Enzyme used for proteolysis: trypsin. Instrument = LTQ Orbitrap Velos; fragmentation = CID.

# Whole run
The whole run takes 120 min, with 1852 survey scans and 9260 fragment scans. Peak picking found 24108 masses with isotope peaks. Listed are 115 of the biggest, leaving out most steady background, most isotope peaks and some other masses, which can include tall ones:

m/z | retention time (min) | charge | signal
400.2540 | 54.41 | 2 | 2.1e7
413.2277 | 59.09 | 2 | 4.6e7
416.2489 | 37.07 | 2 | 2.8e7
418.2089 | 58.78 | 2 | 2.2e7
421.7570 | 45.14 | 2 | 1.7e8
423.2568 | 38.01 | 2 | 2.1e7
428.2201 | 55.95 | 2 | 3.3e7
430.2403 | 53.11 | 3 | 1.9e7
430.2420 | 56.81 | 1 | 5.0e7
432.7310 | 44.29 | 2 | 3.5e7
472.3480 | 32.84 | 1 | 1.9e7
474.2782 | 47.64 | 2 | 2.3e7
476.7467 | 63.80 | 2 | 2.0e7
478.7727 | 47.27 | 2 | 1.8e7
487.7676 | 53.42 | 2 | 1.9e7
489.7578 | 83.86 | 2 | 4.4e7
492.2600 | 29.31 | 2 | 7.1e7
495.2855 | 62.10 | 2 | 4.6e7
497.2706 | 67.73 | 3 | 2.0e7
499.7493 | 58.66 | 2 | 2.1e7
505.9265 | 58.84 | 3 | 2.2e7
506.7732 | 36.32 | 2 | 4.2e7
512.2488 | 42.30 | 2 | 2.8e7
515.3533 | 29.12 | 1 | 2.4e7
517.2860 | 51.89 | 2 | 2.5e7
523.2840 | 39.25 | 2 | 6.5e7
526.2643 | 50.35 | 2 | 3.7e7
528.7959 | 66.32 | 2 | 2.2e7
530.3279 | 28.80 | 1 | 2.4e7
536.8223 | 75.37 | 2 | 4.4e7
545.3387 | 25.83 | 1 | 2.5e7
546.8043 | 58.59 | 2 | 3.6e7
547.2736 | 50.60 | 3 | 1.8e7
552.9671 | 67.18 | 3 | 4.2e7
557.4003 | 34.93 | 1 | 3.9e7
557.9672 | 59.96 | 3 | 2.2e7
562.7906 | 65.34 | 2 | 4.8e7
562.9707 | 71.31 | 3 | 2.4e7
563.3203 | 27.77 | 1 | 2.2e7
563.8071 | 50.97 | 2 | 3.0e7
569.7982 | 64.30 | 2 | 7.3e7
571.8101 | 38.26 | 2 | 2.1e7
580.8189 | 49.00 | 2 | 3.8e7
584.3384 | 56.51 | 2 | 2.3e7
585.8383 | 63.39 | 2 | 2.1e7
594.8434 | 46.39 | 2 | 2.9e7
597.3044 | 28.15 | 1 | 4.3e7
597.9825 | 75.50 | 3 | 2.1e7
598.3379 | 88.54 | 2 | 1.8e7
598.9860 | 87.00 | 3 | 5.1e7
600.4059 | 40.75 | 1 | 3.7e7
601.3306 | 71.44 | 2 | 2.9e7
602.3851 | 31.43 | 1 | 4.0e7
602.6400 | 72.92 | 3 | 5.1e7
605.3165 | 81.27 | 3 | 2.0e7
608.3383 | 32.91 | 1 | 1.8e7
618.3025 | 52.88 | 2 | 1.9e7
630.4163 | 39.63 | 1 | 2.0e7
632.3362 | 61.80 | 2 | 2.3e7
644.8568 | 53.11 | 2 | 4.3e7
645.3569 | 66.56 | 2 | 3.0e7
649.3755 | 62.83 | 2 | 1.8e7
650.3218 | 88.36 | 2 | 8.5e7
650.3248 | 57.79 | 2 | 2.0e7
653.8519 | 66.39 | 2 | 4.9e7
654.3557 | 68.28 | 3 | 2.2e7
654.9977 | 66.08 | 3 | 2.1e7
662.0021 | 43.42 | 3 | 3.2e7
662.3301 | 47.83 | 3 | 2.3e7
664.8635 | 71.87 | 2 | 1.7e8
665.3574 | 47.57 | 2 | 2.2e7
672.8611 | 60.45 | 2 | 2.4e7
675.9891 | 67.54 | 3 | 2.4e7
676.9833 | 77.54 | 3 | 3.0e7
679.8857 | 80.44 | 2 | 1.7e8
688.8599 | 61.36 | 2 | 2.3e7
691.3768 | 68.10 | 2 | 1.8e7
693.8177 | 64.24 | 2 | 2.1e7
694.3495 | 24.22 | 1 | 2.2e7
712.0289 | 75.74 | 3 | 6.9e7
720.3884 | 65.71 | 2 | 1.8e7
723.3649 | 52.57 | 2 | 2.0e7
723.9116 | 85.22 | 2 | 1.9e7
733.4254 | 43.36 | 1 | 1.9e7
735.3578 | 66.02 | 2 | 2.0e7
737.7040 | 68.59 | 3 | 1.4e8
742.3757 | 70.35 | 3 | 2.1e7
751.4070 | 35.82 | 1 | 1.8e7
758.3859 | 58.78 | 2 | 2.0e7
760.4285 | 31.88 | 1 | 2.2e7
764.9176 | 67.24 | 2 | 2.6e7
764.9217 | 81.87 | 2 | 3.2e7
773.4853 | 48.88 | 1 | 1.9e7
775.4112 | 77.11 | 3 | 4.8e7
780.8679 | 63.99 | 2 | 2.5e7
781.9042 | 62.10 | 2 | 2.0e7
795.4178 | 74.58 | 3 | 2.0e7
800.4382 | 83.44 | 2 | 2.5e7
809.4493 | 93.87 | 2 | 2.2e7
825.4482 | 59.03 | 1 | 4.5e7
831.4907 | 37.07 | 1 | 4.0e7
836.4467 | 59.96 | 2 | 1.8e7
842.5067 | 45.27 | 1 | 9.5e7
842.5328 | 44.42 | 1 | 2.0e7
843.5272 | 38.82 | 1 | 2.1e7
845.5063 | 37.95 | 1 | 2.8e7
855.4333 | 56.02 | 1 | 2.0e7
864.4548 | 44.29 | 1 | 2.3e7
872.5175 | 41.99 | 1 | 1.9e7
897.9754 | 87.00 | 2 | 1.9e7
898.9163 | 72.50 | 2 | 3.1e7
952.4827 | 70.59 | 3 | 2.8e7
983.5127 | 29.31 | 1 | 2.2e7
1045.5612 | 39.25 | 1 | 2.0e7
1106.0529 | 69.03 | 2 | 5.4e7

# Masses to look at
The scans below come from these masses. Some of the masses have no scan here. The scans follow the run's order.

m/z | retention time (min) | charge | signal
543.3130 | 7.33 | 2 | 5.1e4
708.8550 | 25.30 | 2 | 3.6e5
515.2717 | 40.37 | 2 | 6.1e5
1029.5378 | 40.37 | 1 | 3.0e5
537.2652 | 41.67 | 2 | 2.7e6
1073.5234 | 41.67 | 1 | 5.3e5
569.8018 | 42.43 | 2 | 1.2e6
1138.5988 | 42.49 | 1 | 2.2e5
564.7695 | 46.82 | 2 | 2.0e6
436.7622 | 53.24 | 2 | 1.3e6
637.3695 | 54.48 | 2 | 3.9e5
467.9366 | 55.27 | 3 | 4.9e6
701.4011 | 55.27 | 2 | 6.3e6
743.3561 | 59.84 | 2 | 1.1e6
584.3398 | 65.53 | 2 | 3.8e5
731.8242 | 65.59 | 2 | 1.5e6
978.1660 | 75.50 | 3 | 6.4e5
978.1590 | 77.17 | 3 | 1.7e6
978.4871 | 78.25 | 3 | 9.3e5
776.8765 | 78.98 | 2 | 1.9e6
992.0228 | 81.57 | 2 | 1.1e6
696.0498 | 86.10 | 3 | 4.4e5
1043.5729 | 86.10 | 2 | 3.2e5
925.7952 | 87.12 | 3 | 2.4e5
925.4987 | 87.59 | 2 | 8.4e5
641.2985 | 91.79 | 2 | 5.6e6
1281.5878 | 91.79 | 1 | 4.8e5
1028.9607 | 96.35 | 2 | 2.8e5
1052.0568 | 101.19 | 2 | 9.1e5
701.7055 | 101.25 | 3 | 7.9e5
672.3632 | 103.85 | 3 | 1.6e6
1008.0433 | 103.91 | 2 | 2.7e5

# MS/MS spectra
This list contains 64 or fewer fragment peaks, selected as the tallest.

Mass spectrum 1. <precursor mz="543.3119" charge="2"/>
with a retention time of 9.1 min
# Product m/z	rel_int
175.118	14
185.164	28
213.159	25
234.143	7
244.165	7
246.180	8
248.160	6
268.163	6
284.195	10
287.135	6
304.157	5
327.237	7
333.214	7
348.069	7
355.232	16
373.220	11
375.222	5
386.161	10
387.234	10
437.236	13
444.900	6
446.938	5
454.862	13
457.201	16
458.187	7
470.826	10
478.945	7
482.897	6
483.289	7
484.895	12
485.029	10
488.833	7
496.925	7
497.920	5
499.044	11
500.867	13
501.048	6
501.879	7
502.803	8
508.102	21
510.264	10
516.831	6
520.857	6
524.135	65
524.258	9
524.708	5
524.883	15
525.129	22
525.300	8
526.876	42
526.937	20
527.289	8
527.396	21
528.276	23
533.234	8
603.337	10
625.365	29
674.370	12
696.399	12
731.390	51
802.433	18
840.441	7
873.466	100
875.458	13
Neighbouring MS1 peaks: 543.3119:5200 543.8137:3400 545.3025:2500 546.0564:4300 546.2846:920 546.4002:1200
Possible identities:
  LVAAGAEVEVK [0.99]
Peaks accounted for:
- 873.466: y9
- 731.390: y7
- 185.164: a2
- 213.159: b2
- 802.433: y8
- 355.232: b4
- 437.236: y9(2+)
- 674.370: y6
- 284.195: b3
- 603.337: y5
- 246.180: y2
- 327.237: a4
- 483.289: b6
- 840.441: b9
- 375.222: y3

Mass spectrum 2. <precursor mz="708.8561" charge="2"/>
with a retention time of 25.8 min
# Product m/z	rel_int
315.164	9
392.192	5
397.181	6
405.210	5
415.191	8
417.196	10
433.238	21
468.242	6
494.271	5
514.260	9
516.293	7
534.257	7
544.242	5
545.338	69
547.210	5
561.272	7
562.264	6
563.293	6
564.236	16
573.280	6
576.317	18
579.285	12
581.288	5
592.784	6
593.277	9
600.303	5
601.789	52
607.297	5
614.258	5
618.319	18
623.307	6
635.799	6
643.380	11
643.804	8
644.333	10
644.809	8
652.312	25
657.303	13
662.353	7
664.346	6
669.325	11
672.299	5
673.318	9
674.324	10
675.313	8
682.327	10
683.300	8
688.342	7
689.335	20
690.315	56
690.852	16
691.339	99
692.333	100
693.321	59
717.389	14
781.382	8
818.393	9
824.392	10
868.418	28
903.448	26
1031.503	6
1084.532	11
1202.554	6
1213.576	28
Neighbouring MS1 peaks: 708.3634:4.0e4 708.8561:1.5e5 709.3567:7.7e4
Possible identities:
  LTGNQGEVREEGK [0.99]
Peaks accounted for:
- 601.789: y11(2+)
- 1213.576: b11
- 903.448: y8
- 652.312: y12(2+)
- 618.319: y5
- 717.389: y6
- 1084.532: b10
- 315.164: y3-18
- 593.277: y11-17(2+)
- 514.260: b5
- 415.191: REE internal
- 643.804: y12-17(2+)
- 683.300: b7-17
- 781.382: b8-18
- 534.257: b10-17(2+)
- 592.784: y11-18(2+)
- 397.181: REE-18 internal
- 635.799: b12(2+)
- 1031.503: y9
- 573.280: y10(2+)
- 600.303: y5-18
- 607.297: b11(2+)

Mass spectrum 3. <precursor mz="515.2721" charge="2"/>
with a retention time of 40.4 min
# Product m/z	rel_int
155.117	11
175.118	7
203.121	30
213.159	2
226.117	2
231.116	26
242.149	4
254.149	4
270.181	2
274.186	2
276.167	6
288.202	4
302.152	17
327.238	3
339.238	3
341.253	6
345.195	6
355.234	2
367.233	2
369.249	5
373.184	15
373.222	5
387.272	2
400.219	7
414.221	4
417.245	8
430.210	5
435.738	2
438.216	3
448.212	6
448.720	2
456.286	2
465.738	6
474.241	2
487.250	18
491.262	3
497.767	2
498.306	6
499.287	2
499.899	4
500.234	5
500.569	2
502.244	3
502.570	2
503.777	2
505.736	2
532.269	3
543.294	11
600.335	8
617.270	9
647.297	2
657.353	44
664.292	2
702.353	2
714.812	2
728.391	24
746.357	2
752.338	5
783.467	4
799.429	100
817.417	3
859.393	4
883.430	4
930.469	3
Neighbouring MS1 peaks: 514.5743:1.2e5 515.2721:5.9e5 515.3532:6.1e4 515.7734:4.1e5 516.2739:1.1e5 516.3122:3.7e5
Possible identities:
  VMAAGINPEK [0.99]
Peaks accounted for:
- 799.429: y8
- 657.353: y6
- 203.121: a2
- 231.116: b2
- 728.391: y7
- 487.250: y4
- 302.152: b3
- 543.294: b6
- 600.335: y5
- 400.219: y8(2+)
- 465.738: y9(2+)
- 430.210: b5
- 883.430: b9
- 242.149: AGI internal
- 930.469: y9

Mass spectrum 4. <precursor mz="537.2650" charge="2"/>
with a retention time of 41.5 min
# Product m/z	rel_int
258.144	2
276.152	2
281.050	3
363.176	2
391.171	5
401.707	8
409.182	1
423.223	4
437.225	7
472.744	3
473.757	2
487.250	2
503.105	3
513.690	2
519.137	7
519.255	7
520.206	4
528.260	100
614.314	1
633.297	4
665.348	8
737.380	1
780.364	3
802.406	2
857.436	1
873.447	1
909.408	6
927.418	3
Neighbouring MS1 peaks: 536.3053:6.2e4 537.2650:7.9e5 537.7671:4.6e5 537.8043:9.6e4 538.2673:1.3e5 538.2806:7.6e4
Possible identities:
  EAAHELFEK [0.99]
Peaks accounted for:
- 528.260: precursor-18(2+)
- 665.348: y5
- 401.707: y6(2+)
- 437.225: y7(2+)
- 909.408: b8-18
- 391.171: b4-18
- 423.223: y3
- 633.297: b6-18
- 780.364: b7-18
- 472.744: y8(2+)
- 927.418: b8
- 802.406: y6
- 276.152: y2
- 258.144: y2-18
- 409.182: b4
- 873.447: y7

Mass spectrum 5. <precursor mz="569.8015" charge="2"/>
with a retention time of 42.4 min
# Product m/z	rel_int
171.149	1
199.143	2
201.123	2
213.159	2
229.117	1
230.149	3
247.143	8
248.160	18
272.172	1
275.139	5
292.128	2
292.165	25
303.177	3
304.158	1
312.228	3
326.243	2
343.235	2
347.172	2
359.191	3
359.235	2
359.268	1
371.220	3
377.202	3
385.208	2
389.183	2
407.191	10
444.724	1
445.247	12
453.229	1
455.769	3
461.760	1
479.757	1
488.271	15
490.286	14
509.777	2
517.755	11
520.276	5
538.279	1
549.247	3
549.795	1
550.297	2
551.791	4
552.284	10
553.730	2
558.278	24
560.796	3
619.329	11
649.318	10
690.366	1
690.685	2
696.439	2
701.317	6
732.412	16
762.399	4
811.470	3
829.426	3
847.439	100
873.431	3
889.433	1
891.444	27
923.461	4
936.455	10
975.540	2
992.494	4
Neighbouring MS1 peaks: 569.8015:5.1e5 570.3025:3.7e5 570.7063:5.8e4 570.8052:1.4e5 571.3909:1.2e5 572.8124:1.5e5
Possible identities:
  YKDLELETK [0.99]
Peaks accounted for:
- 847.439: y7
- 891.444: b7
- 292.165: b2
- 248.160: y2
- 732.412: y6
- 488.271: y8(2+)
- 490.286: y4
- 619.329: y5
- 407.191: b3
- 649.318: b5
- 275.139: b2-17
- 520.276: b4
- 762.399: b6
- 992.494: b8
- 560.796: precursor-18(2+)
- 873.431: b7-18
- 359.191: y3-18
- 230.149: y2-18
- 377.202: y3
- 829.426: y7-18
- 201.123: DL-28 internal
- 389.183: b3-18
- 975.540: y8
- 229.117: DL internal
- 479.757: y8-17(2+)

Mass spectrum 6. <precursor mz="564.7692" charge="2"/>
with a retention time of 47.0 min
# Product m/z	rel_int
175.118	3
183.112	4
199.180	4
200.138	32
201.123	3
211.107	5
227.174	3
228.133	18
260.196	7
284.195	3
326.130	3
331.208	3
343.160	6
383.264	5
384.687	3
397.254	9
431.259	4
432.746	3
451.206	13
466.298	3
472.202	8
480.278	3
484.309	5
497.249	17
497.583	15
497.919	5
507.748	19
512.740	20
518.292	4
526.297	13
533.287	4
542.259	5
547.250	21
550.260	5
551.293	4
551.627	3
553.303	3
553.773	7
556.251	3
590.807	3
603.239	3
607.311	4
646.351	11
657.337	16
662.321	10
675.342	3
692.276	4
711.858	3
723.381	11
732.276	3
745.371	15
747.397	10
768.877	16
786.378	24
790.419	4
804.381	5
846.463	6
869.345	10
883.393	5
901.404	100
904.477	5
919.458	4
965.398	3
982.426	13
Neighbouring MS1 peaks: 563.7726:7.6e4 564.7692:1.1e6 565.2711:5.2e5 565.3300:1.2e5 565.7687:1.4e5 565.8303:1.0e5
Possible identities:
  NLDEMEHIK [0.99]
Peaks accounted for:
- 901.404: y7
- 200.138: a2
- 786.378: y6
- 507.748: y8(2+)
- 228.133: b2
- 657.337: y5
- 451.206: y7(2+)
- 982.426: b8
- 526.297: y4
- 869.345: b7
- 397.254: y3
- 472.202: b4
- 260.196: y2
- 343.160: b3
- 211.107: b2-17
- 883.393: y7-18
- 384.687: y6-18(2+)
- 965.398: b8-17
- 556.251: precursor-17(2+)
- 603.239: b5
- 326.130: b3-17

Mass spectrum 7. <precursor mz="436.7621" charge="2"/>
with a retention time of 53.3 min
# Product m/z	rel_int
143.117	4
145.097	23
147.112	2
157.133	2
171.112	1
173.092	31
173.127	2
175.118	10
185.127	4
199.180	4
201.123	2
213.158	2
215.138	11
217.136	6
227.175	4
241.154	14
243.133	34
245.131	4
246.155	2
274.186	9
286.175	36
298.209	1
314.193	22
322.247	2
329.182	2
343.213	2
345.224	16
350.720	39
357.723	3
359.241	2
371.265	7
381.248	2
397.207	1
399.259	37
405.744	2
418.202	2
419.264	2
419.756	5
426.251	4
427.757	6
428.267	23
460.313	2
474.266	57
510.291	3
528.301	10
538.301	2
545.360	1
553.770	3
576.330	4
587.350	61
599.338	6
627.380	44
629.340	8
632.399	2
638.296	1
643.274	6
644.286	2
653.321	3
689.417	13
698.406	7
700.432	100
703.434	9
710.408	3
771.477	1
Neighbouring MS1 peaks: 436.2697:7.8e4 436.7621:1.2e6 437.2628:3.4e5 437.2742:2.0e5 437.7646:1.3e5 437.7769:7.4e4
Possible identities:
  TALLEAVR [0.99]
Peaks accounted for:
- 700.432: y6
- 587.350: y5
- 474.266: y4
- 350.720: y6(2+)
- 399.259: b4
- 286.175: b3
- 243.133: LE internal
- 173.092: b2
- 145.097: a2
- 345.224: y3
- 215.138: LE-28 internal
- 528.301: b5
- 175.118: y1
- 274.186: y2
- 698.406: b7
- 371.265: a4
- 427.757: precursor-18(2+)
- 599.338: b6
- 185.127: AL internal
- 227.175: LL internal
- 199.180: LL-28 internal
- 143.117: AV-28 internal
- 510.291: b5-18
- 157.133: AL-28 internal
- 381.248: b4-18
- 298.209: ALL internal
- 771.477: y7
- 171.112: AV internal

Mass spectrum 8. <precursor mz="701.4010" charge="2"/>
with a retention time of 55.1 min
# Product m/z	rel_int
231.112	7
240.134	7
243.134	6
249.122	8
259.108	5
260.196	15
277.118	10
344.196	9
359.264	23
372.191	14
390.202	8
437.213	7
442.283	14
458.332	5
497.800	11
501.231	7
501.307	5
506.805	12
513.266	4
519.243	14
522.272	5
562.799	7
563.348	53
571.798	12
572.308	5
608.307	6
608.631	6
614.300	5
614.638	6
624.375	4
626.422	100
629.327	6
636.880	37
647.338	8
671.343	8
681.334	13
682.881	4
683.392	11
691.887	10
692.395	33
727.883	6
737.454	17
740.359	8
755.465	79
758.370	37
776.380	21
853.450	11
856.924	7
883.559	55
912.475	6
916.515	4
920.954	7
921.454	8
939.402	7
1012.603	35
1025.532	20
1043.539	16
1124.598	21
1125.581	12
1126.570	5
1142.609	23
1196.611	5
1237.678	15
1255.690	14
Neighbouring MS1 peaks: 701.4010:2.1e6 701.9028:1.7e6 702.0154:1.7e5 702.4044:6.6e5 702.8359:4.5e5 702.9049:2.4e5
Possible identities:
  EFIEKEPAVVIK [0.99]
Peaks accounted for:
- 626.422: y6
- 755.465: y7
- 883.559: y8
- 563.348: y10(2+)
- 636.880: y11(2+)
- 758.370: b6-18
- 1012.603: y9
- 692.395: precursor-18(2+)
- 1142.609: b10
- 359.264: y3
- 1124.598: b10-18
- 776.380: b6
- 1025.532: b9-18
- 737.454: y7-18
- 1043.539: b9
- 260.196: y2
- 1237.678: b11-18
- 442.283: y8(2+)
- 372.191: b3-18
- 519.243: b4
- 1255.690: b11
- 506.805: y9(2+)
- 1125.581: b10-17
- 497.800: y9-18(2+)
- 277.118: b2
- 249.122: a2
- 390.202: b3
- 647.338: b5
- 562.799: b10-18(2+)
- 501.231: b4-18
- 629.327: b5-18
- 243.134: IE internal
- 458.332: y4
- 522.272: b9(2+)
- 259.108: b2-18
- 513.266: b9-18(2+)

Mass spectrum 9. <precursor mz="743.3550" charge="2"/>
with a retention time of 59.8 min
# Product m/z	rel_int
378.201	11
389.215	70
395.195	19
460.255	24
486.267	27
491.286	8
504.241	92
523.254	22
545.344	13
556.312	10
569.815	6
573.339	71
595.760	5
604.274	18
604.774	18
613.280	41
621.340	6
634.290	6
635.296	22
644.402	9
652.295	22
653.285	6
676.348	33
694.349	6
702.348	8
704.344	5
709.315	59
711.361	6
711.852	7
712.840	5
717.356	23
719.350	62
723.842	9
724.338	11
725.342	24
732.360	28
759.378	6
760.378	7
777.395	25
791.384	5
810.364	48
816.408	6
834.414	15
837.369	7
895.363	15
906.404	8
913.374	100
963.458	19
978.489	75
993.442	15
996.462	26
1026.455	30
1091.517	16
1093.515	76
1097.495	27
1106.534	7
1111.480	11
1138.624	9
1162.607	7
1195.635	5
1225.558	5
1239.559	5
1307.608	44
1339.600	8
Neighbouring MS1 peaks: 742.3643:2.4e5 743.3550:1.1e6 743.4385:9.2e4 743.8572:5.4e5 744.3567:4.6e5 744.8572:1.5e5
Possible identities:
  LFQALCTGEQM(ox)TK [0.99]
Peaks accounted for:
- 913.374: y8
- 573.339: b5
- 389.215: b3
- 709.315: y6
- 810.364: y7
- 613.280: y11(2+)
- 676.348: b6
- 1026.455: y9
- 1097.495: y10
- 777.395: b7
- 460.255: b4
- 652.295: y5
- 523.254: y4
- 963.458: b9
- 395.195: y3
- 604.774: y11-18(2+) M+1
- 604.274: y11-18(2+)
- 1091.517: b10
- 895.363: y8-18
- 834.414: b8
- 545.344: a5
- 556.312: b5-17
- 1339.600: b12
- 759.378: b7-18
- 816.408: b8-18
- 711.361: precursor-64(2+)
- 634.290: y5-18
- 1225.558: y11

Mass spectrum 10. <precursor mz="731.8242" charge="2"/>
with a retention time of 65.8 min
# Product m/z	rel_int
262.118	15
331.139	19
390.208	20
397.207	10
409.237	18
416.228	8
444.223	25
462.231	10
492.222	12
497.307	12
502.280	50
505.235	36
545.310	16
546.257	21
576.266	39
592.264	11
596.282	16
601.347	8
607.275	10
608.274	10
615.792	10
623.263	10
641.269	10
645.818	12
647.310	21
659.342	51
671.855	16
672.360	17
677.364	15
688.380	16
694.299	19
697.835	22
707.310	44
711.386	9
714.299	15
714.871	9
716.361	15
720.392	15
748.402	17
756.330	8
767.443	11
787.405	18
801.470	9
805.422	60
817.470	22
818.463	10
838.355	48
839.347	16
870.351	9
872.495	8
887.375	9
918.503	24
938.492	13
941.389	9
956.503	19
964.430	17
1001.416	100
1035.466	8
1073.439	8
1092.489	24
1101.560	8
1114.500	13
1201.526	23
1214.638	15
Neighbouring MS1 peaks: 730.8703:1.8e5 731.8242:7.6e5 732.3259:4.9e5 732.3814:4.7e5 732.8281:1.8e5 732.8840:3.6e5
Possible identities:
  FNSIYMMADSGAR [0.99]
Peaks accounted for:
- 1001.416: y9
- 838.355: y8
- 707.310: y7
- 576.266: y6
- 505.235: y5
- 444.223: b4-18
- 1201.526: y11
- 390.208: y4
- 331.139: b3-18
- 262.118: b2
- 1114.500: y10
- 592.264: y11-18(2+)
- 608.274: b5-17
- 462.231: b4
- 941.389: b8-17
- 887.375: b7
- 870.351: b7-17
- 756.330: b6
- 1073.439: b9

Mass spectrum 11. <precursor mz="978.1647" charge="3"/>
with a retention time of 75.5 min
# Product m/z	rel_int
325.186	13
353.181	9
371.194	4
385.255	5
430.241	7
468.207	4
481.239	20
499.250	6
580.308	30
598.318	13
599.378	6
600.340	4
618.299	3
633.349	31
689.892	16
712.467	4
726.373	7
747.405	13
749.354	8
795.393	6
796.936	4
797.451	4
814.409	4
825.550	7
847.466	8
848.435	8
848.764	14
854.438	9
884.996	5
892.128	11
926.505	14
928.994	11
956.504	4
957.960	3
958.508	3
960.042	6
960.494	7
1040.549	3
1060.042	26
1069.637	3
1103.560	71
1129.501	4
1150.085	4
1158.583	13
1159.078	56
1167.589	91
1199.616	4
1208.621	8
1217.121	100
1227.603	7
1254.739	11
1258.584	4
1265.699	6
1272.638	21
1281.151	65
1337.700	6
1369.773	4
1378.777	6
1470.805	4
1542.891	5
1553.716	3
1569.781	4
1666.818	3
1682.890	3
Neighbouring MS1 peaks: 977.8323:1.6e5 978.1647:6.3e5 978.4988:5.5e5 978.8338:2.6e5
Possible identities:
  EGAIQVQSFDYTVDLPKNPQTGLPTGR with an M+1 precursor [0.99]
Peaks accounted for:
- 1217.121: y22(2+)
- 1167.589: y21(2+)
- 1103.560: y20(2+)
- 1281.151: y23(2+)
- 1159.078: y21-17(2+)
- 633.349: y12(2+)
- 580.308: b6-18
- 1060.042: y19(2+)
- 1272.638: y23-17(2+)
- 481.239: b5-18
- 689.892: y13(2+)
- 926.505: y9
- 598.318: b6
- 1158.583: y21-18(2+)
- 747.405: y14(2+)
- 892.128: y24(3+)
- 928.994: y17(2+)
- 353.181: b4-18
- 1208.621: y22-17(2+)
- 847.466: y16(2+)
- 430.241: y4
- 726.373: b7
- 1265.699: y12
- 795.393: b8-18
- 499.250: b5
- 1337.700: y24(2+)
- 1378.777: y13
- 371.194: b4
- 600.340: y6
- 796.936: y15(2+)
- 1553.716: b14
- 1040.549: y10

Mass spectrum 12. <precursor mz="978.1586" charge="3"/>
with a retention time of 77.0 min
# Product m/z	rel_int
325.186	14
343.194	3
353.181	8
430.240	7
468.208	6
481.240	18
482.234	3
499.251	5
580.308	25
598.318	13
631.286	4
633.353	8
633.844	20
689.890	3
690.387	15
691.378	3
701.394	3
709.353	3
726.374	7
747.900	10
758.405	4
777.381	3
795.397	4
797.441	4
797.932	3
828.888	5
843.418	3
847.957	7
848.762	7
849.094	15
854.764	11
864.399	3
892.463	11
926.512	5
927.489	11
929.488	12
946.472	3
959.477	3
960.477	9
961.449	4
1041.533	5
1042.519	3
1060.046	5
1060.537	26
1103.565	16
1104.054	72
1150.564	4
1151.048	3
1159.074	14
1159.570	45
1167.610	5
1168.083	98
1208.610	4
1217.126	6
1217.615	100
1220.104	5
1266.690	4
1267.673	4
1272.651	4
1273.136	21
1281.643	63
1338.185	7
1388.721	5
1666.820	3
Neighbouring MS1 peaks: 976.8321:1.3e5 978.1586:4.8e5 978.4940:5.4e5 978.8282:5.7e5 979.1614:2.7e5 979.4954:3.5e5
Possible identities:
  EGAIQVQSFDYTVDLPKNPQ(deam)TGLPTGR [0.80]
  EGAIQVQSFDYTVDLPKN(deam)PQTGLPTGR [0.15]
Too few site-determining ions to place the modification firmly.
Fragments explained for the leading candidate:
- 1217.615: y22(2+)
- 1168.083: y21(2+)
- 1104.054: y20(2+)
- 1281.643: y23(2+)
- 1159.570: y21-17(2+)
- 1060.537: y19(2+)
- 580.308: b6-18
- 1273.136: y23-17(2+)
- 633.844: y12(2+)
- 481.240: b5-18
- 690.387: y13(2+)
- 1159.074: y21-18(2+)
- 598.318: b6
- 929.488: y17(2+)
- 892.463: y24(3+)
- 927.489: y9
- 747.900: y14(2+)
- 960.477: b9
- 353.181: b4-18
- 430.240: y4
- 847.957: y16(2+)
- 1338.185: y24(2+)
- 726.374: b7
- 499.251: b5
- 1041.533: y10
- 1266.690: y12
- 797.441: y15(2+)
- 1272.651: y23-18(2+)
- 795.397: b8-18
- 1208.610: y22-18(2+)
- 709.353: b7-17
- 701.394: y7
- 946.472: b17(2+)

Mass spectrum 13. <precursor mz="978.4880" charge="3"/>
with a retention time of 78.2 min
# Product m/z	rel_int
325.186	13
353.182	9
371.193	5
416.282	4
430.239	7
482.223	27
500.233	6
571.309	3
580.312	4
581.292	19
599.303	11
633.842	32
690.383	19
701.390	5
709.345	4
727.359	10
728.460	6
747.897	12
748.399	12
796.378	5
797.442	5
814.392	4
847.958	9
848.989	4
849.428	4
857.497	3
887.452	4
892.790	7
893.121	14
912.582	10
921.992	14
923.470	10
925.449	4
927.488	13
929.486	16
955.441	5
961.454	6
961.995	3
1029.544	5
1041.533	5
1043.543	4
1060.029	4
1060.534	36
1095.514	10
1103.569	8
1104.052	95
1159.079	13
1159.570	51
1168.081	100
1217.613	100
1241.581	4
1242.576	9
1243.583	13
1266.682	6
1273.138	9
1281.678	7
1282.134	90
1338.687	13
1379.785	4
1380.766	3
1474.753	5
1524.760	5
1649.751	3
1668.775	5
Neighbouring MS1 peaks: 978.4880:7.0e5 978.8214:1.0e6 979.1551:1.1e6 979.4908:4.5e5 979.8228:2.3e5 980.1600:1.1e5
Possible identities:
  EGAIQ(deam)VQSFDYTVDLPKNPQ(deam)TGLPTGR [0.98]
Peaks accounted for:
- 1168.081: y21(2+)
- 1217.613: y22(2+)
- 1104.052: y20(2+)
- 1282.134: y23(2+)
- 1159.570: y21-17(2+)
- 1060.534: y19(2+)
- 633.842: y12(2+)
- 482.223: b5-18
- 690.383: y13(2+)
- 581.292: b6-18
- 929.486: y17(2+)
- 893.121: y24(3+) M+1
- 927.488: y9
- 1338.687: y24(2+)
- 1159.079: y21-18(2+)
- 748.399: y14(2+) M+1
- 747.897: y14(2+)
- 599.303: b6
- 727.359: b7
- 353.182: b4-18
- 847.958: y16(2+)
- 1273.138: y23-18(2+)
- 430.239: y4
- 892.790: y24(3+)
- 961.454: b9
- 500.233: b5
- 1266.682: y12
- 796.378: b8-18
- 1041.533: y10
- 371.193: b4
- 701.390: y7
- 814.392: b8
- 709.345: b7-18
- 571.309: a6
- 1649.751: b15-18

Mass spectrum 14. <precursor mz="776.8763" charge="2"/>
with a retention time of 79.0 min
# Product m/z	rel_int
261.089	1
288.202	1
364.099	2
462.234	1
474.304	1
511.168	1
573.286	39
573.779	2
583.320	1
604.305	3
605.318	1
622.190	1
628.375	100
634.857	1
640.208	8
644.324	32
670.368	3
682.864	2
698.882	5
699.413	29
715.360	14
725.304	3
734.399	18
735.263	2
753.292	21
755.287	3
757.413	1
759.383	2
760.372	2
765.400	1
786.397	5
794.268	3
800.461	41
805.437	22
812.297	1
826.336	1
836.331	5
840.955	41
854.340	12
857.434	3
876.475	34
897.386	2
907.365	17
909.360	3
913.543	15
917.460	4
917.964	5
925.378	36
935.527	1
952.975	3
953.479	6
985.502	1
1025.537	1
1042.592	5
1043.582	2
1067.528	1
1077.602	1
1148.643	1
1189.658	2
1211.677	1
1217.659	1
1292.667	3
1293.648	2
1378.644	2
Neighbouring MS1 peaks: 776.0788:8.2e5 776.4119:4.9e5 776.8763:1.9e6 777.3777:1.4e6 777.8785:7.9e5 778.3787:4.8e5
Possible identities:
  MECFEITAPGSLVR [0.99]
Peaks accounted for:
- 628.375: y6
- 800.461: y8
- 925.378: b8
- 699.413: y7
- 753.292: b6
- 907.365: b8-18
- 913.543: y9
- 854.340: b7
- 640.208: b5
- 836.331: b7-18
- 1042.592: y10
- 1292.667: y12
- 364.099: b3
- 897.386: a8
- 1378.644: b13
- 1189.658: y11
- 511.168: b4
- 261.089: b2
- 474.304: y4

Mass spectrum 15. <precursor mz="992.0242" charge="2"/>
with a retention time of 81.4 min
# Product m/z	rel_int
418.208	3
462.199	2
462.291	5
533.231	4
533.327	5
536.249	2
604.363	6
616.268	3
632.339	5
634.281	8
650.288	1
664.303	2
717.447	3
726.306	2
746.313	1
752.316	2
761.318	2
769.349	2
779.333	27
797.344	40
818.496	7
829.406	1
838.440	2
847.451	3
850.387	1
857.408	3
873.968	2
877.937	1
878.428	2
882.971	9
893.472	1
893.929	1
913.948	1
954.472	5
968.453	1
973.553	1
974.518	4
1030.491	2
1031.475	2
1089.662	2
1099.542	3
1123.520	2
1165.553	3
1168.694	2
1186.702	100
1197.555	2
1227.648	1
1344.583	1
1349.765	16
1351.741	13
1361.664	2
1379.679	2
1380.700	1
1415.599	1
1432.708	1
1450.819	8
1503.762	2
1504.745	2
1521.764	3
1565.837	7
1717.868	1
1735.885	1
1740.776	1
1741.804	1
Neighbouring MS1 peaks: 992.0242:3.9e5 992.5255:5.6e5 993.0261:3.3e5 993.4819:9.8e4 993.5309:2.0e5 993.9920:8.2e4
Possible identities:
  AFAGADTYPTGLTLAATITK [0.99]
Peaks accounted for:
- 1186.702: y12
- 797.344: b8
- 779.333: b8-18
- 1349.765: y13
- 882.971: y18(2+)
- 634.281: b7
- 1450.819: y14
- 1565.837: y15
- 818.496: y8
- 604.363: y6
- 462.291: y4
- 533.327: y5
- 533.231: b6
- 616.268: b7-18
- 847.451: y17(2+)
- 1521.764: b16
- 418.208: b5
- 1165.553: b12
- 717.447: y7
- 769.349: a8
- 838.440: y17-18(2+)
- 873.968: y18-18(2+)
- 1379.679: b14
- 1168.694: y12-18
- 1361.664: b14-18
- 1717.868: b18-18
- 1432.708: b15-18
- 1735.885: b18

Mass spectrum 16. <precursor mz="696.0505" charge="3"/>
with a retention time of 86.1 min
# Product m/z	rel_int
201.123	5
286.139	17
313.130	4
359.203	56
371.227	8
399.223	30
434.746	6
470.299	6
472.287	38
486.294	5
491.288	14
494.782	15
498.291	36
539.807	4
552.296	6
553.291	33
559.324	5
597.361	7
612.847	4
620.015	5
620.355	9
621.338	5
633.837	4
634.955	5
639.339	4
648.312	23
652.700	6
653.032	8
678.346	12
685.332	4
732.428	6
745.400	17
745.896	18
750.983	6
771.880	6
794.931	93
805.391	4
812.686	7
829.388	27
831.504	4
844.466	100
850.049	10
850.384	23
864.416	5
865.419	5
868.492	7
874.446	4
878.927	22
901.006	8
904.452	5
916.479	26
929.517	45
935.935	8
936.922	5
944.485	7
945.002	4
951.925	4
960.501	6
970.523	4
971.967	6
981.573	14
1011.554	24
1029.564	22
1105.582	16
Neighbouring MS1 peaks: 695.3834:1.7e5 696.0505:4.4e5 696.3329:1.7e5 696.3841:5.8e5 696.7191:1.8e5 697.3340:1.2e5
Possible identities:
  N(deam)LGLVVDRLPYQ(deam)EEVVIK [0.98]
Peaks accounted for:
- 844.466: y14(2+)
- 794.931: y13(2+)
- 929.517: y16(2+)
- 498.291: b5
- 553.291: y9(2+)
- 399.223: b4
- 745.896: y12(2+) M+1
- 745.400: y12(2+)
- 286.139: b3
- 1105.582: y9
- 981.573: b9
- 491.288: b9(2+)
- 901.006: y15(2+)
- 371.227: a4
- 597.361: b6
- 868.492: b8
- 434.746: b8(2+)
- 470.299: a5
- 620.015: y16(3+)
- 201.123: a2
- 970.523: b17(2+)

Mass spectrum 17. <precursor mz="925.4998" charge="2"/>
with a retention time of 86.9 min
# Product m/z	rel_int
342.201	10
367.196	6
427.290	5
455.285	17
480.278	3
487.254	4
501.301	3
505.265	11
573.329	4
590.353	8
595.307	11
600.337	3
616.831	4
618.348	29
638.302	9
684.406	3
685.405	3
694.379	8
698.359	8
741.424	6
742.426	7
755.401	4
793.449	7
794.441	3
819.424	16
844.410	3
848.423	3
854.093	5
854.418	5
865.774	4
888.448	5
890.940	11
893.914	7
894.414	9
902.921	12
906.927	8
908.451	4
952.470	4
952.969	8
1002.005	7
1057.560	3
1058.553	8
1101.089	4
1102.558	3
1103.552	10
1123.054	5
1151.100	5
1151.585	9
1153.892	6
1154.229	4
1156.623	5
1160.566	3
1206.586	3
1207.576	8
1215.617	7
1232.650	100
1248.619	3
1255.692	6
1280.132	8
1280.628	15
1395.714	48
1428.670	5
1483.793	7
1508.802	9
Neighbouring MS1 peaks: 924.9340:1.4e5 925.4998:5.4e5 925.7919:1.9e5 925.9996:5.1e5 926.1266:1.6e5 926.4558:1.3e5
Possible identities:
  VIEIYPNEVVVDIGYK [0.99]
Peaks accounted for:
- 1232.650: y11
- 1395.714: y12
- 618.348: b5
- 455.285: b4
- 819.424: y14(2+)
- 595.307: y5
- 342.201: b3
- 1508.802: y13
- 590.353: a5
- 698.359: y12(2+)
- 694.379: y6
- 793.449: y7
- 1483.793: b13
- 1215.617: y11-17
- 367.196: y3
- 1255.692: b11
- 427.290: a4
- 1156.623: b10
- 616.831: y11(2+)
- 1057.560: b9
- 480.278: y4
- 600.337: b5-18

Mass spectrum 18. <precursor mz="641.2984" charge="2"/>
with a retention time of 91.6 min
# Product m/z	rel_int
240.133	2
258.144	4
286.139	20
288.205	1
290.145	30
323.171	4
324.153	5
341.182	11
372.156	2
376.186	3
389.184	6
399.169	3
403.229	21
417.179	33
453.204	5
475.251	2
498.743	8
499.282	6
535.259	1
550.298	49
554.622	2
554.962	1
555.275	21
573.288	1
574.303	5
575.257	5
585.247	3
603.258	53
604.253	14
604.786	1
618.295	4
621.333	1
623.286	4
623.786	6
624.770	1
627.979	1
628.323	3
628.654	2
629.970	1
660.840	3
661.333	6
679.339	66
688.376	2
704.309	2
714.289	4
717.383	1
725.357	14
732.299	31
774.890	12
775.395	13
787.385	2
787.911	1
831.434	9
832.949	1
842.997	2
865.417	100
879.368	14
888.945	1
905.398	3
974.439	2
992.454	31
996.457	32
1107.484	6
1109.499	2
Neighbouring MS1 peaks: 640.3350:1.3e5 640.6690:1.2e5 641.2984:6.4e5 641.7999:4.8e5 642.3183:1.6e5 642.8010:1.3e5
Possible identities:
  GDIMWEFLDR [0.99]
Peaks accounted for:
- 865.417: y6
- 679.339: y5
- 603.258: b5
- 550.298: y4
- 417.179: b4
- 996.457: y7
- 732.299: b6
- 992.454: b8
- 290.145: y2
- 403.229: y3
- 555.275: y8(2+)
- 286.139: b3
- 879.368: b7
- 389.184: a4
- 661.333: y5-18
- 1107.484: b9
- 258.144: a3
- 714.289: b6-18
- 585.247: b5-18
- 376.186: FLD internal
- 399.169: b4-18
- 974.439: b8-18
- 704.309: a6

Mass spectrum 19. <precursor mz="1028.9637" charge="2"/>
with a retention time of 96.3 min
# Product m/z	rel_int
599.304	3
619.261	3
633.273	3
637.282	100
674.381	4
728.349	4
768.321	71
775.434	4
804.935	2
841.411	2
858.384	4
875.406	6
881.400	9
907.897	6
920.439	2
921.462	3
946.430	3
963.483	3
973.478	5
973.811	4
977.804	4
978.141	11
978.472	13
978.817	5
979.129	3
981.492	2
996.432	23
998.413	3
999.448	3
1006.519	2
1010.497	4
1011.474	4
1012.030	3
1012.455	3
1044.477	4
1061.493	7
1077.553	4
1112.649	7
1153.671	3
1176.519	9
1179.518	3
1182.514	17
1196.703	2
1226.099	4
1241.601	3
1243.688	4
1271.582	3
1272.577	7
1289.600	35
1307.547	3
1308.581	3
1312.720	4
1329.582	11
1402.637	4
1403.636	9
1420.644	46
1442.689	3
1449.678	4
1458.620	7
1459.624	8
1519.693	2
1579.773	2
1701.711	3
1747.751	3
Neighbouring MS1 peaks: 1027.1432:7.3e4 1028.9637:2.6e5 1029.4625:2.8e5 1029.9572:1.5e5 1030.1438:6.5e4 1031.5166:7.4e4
Possible identities:
  IQ(deam)INEEFWDIMPDDYK [0.98]
Peaks accounted for:
- 637.282: y5
- 768.321: y6
- 1420.644: b11
- 1289.600: b10
- 996.432: y8
- 1182.514: y9
- 1329.582: y10
- 881.400: y7
- 1176.519: b9
- 1459.624: y11 M+1
- 1061.493: b8
- 1272.577: b10-17
- 1458.620: y11
- 875.406: b7
- 907.897: y14(2+)
- 728.349: b6
- 858.384: b7-17
- 1402.637: b11-18
- 1701.711: y13
- 1747.751: b14
- 599.304: b5
- 1271.582: b10-18

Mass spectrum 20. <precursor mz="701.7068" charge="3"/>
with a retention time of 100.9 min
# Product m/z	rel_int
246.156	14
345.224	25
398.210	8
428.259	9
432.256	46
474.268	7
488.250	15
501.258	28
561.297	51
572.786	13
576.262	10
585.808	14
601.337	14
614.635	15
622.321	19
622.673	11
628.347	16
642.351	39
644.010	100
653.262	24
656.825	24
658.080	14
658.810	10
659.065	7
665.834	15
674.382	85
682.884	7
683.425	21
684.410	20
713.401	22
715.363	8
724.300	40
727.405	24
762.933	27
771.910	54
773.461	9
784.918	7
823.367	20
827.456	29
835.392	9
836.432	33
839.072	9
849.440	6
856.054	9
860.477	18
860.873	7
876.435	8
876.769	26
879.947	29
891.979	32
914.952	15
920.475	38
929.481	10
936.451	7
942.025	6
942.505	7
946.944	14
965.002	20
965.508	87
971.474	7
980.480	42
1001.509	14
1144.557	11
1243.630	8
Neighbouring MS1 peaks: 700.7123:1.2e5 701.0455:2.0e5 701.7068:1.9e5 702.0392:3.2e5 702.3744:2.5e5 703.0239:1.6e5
Possible identities:
  GYPAVINNSEVVSVIESVAR [0.99]
Peaks accounted for:
- 674.382: y6
- 561.297: y5
- 432.256: y4
- 345.224: y3
- 860.477: y8
- 628.347: y18(3+)
- 488.250: b5
- 601.337: b6
- 246.156: y2
- 1144.557: b11
- 773.461: y7
- 1243.630: b12
- 942.025: y18(2+)

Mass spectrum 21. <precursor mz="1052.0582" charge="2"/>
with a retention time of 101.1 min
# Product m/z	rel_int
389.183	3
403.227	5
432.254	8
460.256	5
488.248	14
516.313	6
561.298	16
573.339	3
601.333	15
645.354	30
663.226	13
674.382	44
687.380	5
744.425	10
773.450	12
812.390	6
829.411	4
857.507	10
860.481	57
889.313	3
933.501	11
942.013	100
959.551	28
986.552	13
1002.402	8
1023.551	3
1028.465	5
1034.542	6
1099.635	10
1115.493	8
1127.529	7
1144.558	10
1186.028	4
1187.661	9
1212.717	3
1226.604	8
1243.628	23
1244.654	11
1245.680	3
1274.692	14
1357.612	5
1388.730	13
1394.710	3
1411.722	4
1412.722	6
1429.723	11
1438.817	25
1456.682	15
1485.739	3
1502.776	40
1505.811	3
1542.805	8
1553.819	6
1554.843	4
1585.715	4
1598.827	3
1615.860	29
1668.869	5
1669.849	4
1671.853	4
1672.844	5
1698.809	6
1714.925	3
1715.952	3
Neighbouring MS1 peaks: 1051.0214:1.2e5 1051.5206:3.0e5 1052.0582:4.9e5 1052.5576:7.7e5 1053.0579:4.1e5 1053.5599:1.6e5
Same neutral mass as scan 20, in a different charge state and at about the same time. Recurring here: that scan's b11, b12, y4, y5, y6, y7, y8 and y18(2+).
Possible identities:
  GYPAVINNSEVVSVIESVAR [0.99]
Peaks accounted for:
- 942.013: y18(2+)
- 860.481: y8
- 674.382: y6
- 1502.776: y14
- 1615.860: y15
- 959.551: y9
- 1243.628: b12
- 561.298: y5
- 601.333: b6
- 1274.692: y12
- 488.248: b5
- 1388.730: y13
- 773.450: y7
- 933.501: y18-17(2+)
- 1429.723: b14
- 1144.558: b11
- 1187.661: y11
- 432.254: y4
- 1542.805: b15
- 1226.604: b12-17
- 1127.529: b11-17
- 812.390: b8-17
- 1412.722: b14-18 M+1
- 1028.465: b10-17
- 460.256: a5
- 1672.844: b16 M+1
- 1411.722: b14-18
- 1671.853: b16
- 829.411: b8
- 573.339: a6
- 1485.739: y14-17
- 1714.925: y16
- 389.183: b4
- 1598.827: y15-17
- 1023.551: y19(2+)

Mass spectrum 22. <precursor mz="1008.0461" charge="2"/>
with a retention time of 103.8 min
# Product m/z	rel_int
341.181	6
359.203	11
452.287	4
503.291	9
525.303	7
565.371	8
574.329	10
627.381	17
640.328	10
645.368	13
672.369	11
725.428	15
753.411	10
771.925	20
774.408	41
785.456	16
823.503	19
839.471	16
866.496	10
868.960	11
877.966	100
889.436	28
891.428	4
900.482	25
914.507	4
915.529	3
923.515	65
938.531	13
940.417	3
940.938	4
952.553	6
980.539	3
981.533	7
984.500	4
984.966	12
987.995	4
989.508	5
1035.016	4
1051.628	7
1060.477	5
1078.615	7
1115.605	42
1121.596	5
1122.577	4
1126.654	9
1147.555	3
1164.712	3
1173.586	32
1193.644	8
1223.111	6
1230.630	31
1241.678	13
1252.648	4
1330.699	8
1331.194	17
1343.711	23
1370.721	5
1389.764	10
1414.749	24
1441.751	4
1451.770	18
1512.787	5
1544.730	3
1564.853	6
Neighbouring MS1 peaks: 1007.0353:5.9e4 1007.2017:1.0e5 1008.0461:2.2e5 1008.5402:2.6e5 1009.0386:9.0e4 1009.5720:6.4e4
Possible identities:
  FLPDKAIDLIDEAASQLR [0.99]
Peaks accounted for:
- 877.966: y16(2+)
- 1115.605: y10
- 774.408: y7
- 1230.630: y11
- 889.436: y8
- 900.482: b8
- 1414.749: y13
- 1343.711: y12
- 771.925: y14(2+)
- 785.456: b7
- 1241.678: b11
- 645.368: y6
- 868.960: y16-18(2+)
- 672.369: b6
- 574.329: y5
- 640.328: PDKAID internal
- 1126.654: b10
- 503.291: y4
- 525.303: PDKAI internal
- 341.181: PDK internal
- 1512.787: b14
- 1370.721: b12
- 1441.751: b13
- 984.500: y9-18

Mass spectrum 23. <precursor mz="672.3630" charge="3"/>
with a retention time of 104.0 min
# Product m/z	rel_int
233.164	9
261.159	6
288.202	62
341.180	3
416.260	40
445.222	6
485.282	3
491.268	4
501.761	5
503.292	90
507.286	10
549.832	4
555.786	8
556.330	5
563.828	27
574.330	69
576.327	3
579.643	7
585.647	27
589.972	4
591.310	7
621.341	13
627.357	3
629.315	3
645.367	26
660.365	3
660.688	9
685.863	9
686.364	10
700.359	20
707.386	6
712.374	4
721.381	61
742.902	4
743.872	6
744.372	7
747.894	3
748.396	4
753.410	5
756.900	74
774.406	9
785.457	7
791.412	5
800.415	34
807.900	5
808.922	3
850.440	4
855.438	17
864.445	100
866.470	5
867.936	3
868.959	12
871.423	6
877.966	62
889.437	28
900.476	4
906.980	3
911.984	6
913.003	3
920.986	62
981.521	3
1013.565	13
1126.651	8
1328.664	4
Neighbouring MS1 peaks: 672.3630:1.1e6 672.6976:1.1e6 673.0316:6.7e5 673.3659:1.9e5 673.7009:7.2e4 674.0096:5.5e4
Same neutral mass as scan 22, in a different charge state and at about the same time. Shared peaks include that scan's b8, b10, y4, y5, y6, y7, y8 and y16(2+).
Possible identities:
  FLPDKAIDLIDEAASQLR [0.99]
Peaks accounted for:
- 864.445: b16(2+)
- 503.292: y4
- 756.900: b14(2+)
- 574.330: y5
- 920.986: b17(2+)
- 877.966: y16(2+)
- 288.202: y2
- 721.381: b13(2+)
- 416.260: y3
- 800.415: b15(2+)
- 889.437: y8
- 563.828: b10(2+)
- 585.647: y16(3+)
- 645.367: y6
- 855.438: b16-18(2+)
- 1013.565: b9
- 621.341: b11(2+)
- 868.959: y16-18(2+)
- 507.286: b9(2+)
- 686.364: b12(2+) M+1
- 774.406: y7
- 233.164: a2
- 685.863: b12(2+)
- 1126.651: b10
- 785.457: b7
- 261.159: b2
- 445.222: y8(2+)
- 911.984: b17-18(2+)
- 871.423: y8-18
- 791.412: b15-18(2+)
- 501.761: y9(2+)
- 748.396: b14-18(2+) M+1
- 900.476: b8
- 712.374: b13-18(2+)
- 627.357: y6-18
- 485.282: y4-18
- 341.180: PDK internal
- 747.894: b14-18(2+)

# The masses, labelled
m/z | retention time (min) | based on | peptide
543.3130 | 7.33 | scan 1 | LVAAGAEVEVK
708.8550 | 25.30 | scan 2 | LTGNQGEVREEGK
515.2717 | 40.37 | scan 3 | VMAAGINPEK
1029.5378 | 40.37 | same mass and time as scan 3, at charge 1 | VMAAGINPEK
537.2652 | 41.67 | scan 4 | EAAHELFEK
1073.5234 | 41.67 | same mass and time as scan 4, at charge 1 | EAAHELFEK
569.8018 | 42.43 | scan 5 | YKDLELETK
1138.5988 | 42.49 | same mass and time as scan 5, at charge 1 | YKDLELETK
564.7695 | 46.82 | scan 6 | NLDEMEHIK
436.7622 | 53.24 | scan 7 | TALLEAVR
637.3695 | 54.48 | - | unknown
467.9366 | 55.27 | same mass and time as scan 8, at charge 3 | EFIEKEPAVVIK
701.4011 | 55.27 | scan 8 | EFIEKEPAVVIK
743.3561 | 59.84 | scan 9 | LFQALCTGEQM(ox)TK
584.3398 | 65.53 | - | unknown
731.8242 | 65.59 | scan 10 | FNSIYMMADSGAR
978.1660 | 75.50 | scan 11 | EGAIQVQSFDYTVDLPKNPQTGLPTGR with an M+1 precursor
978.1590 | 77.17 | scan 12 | EGAIQVQSFDYTVDLPKNPQ(deam)TGLPTGR (site uncertain)
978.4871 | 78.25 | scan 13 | EGAIQ(deam)VQSFDYTVDLPKNPQ(deam)TGLPTGR
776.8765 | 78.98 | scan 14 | MECFEITAPGSLVR
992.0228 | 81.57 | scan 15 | AFAGADTYPTGLTLAATITK
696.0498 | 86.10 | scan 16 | N(deam)LGLVVDRLPYQ(deam)EEVVIK
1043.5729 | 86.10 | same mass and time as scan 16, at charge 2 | N(deam)LGLVVDRLPYQ(deam)EEVVIK
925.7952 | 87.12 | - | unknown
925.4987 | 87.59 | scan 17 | VIEIYPNEVVVDIGYK
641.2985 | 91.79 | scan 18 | GDIMWEFLDR
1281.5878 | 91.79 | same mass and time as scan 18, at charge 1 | GDIMWEFLDR
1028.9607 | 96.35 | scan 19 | IQ(deam)INEEFWDIMPDDYK
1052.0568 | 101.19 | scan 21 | GYPAVINNSEVVSVIESVAR
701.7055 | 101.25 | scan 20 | GYPAVINNSEVVSVIESVAR
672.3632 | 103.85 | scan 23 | FLPDKAIDLIDEAASQLR
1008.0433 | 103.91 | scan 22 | FLPDKAIDLIDEAASQLR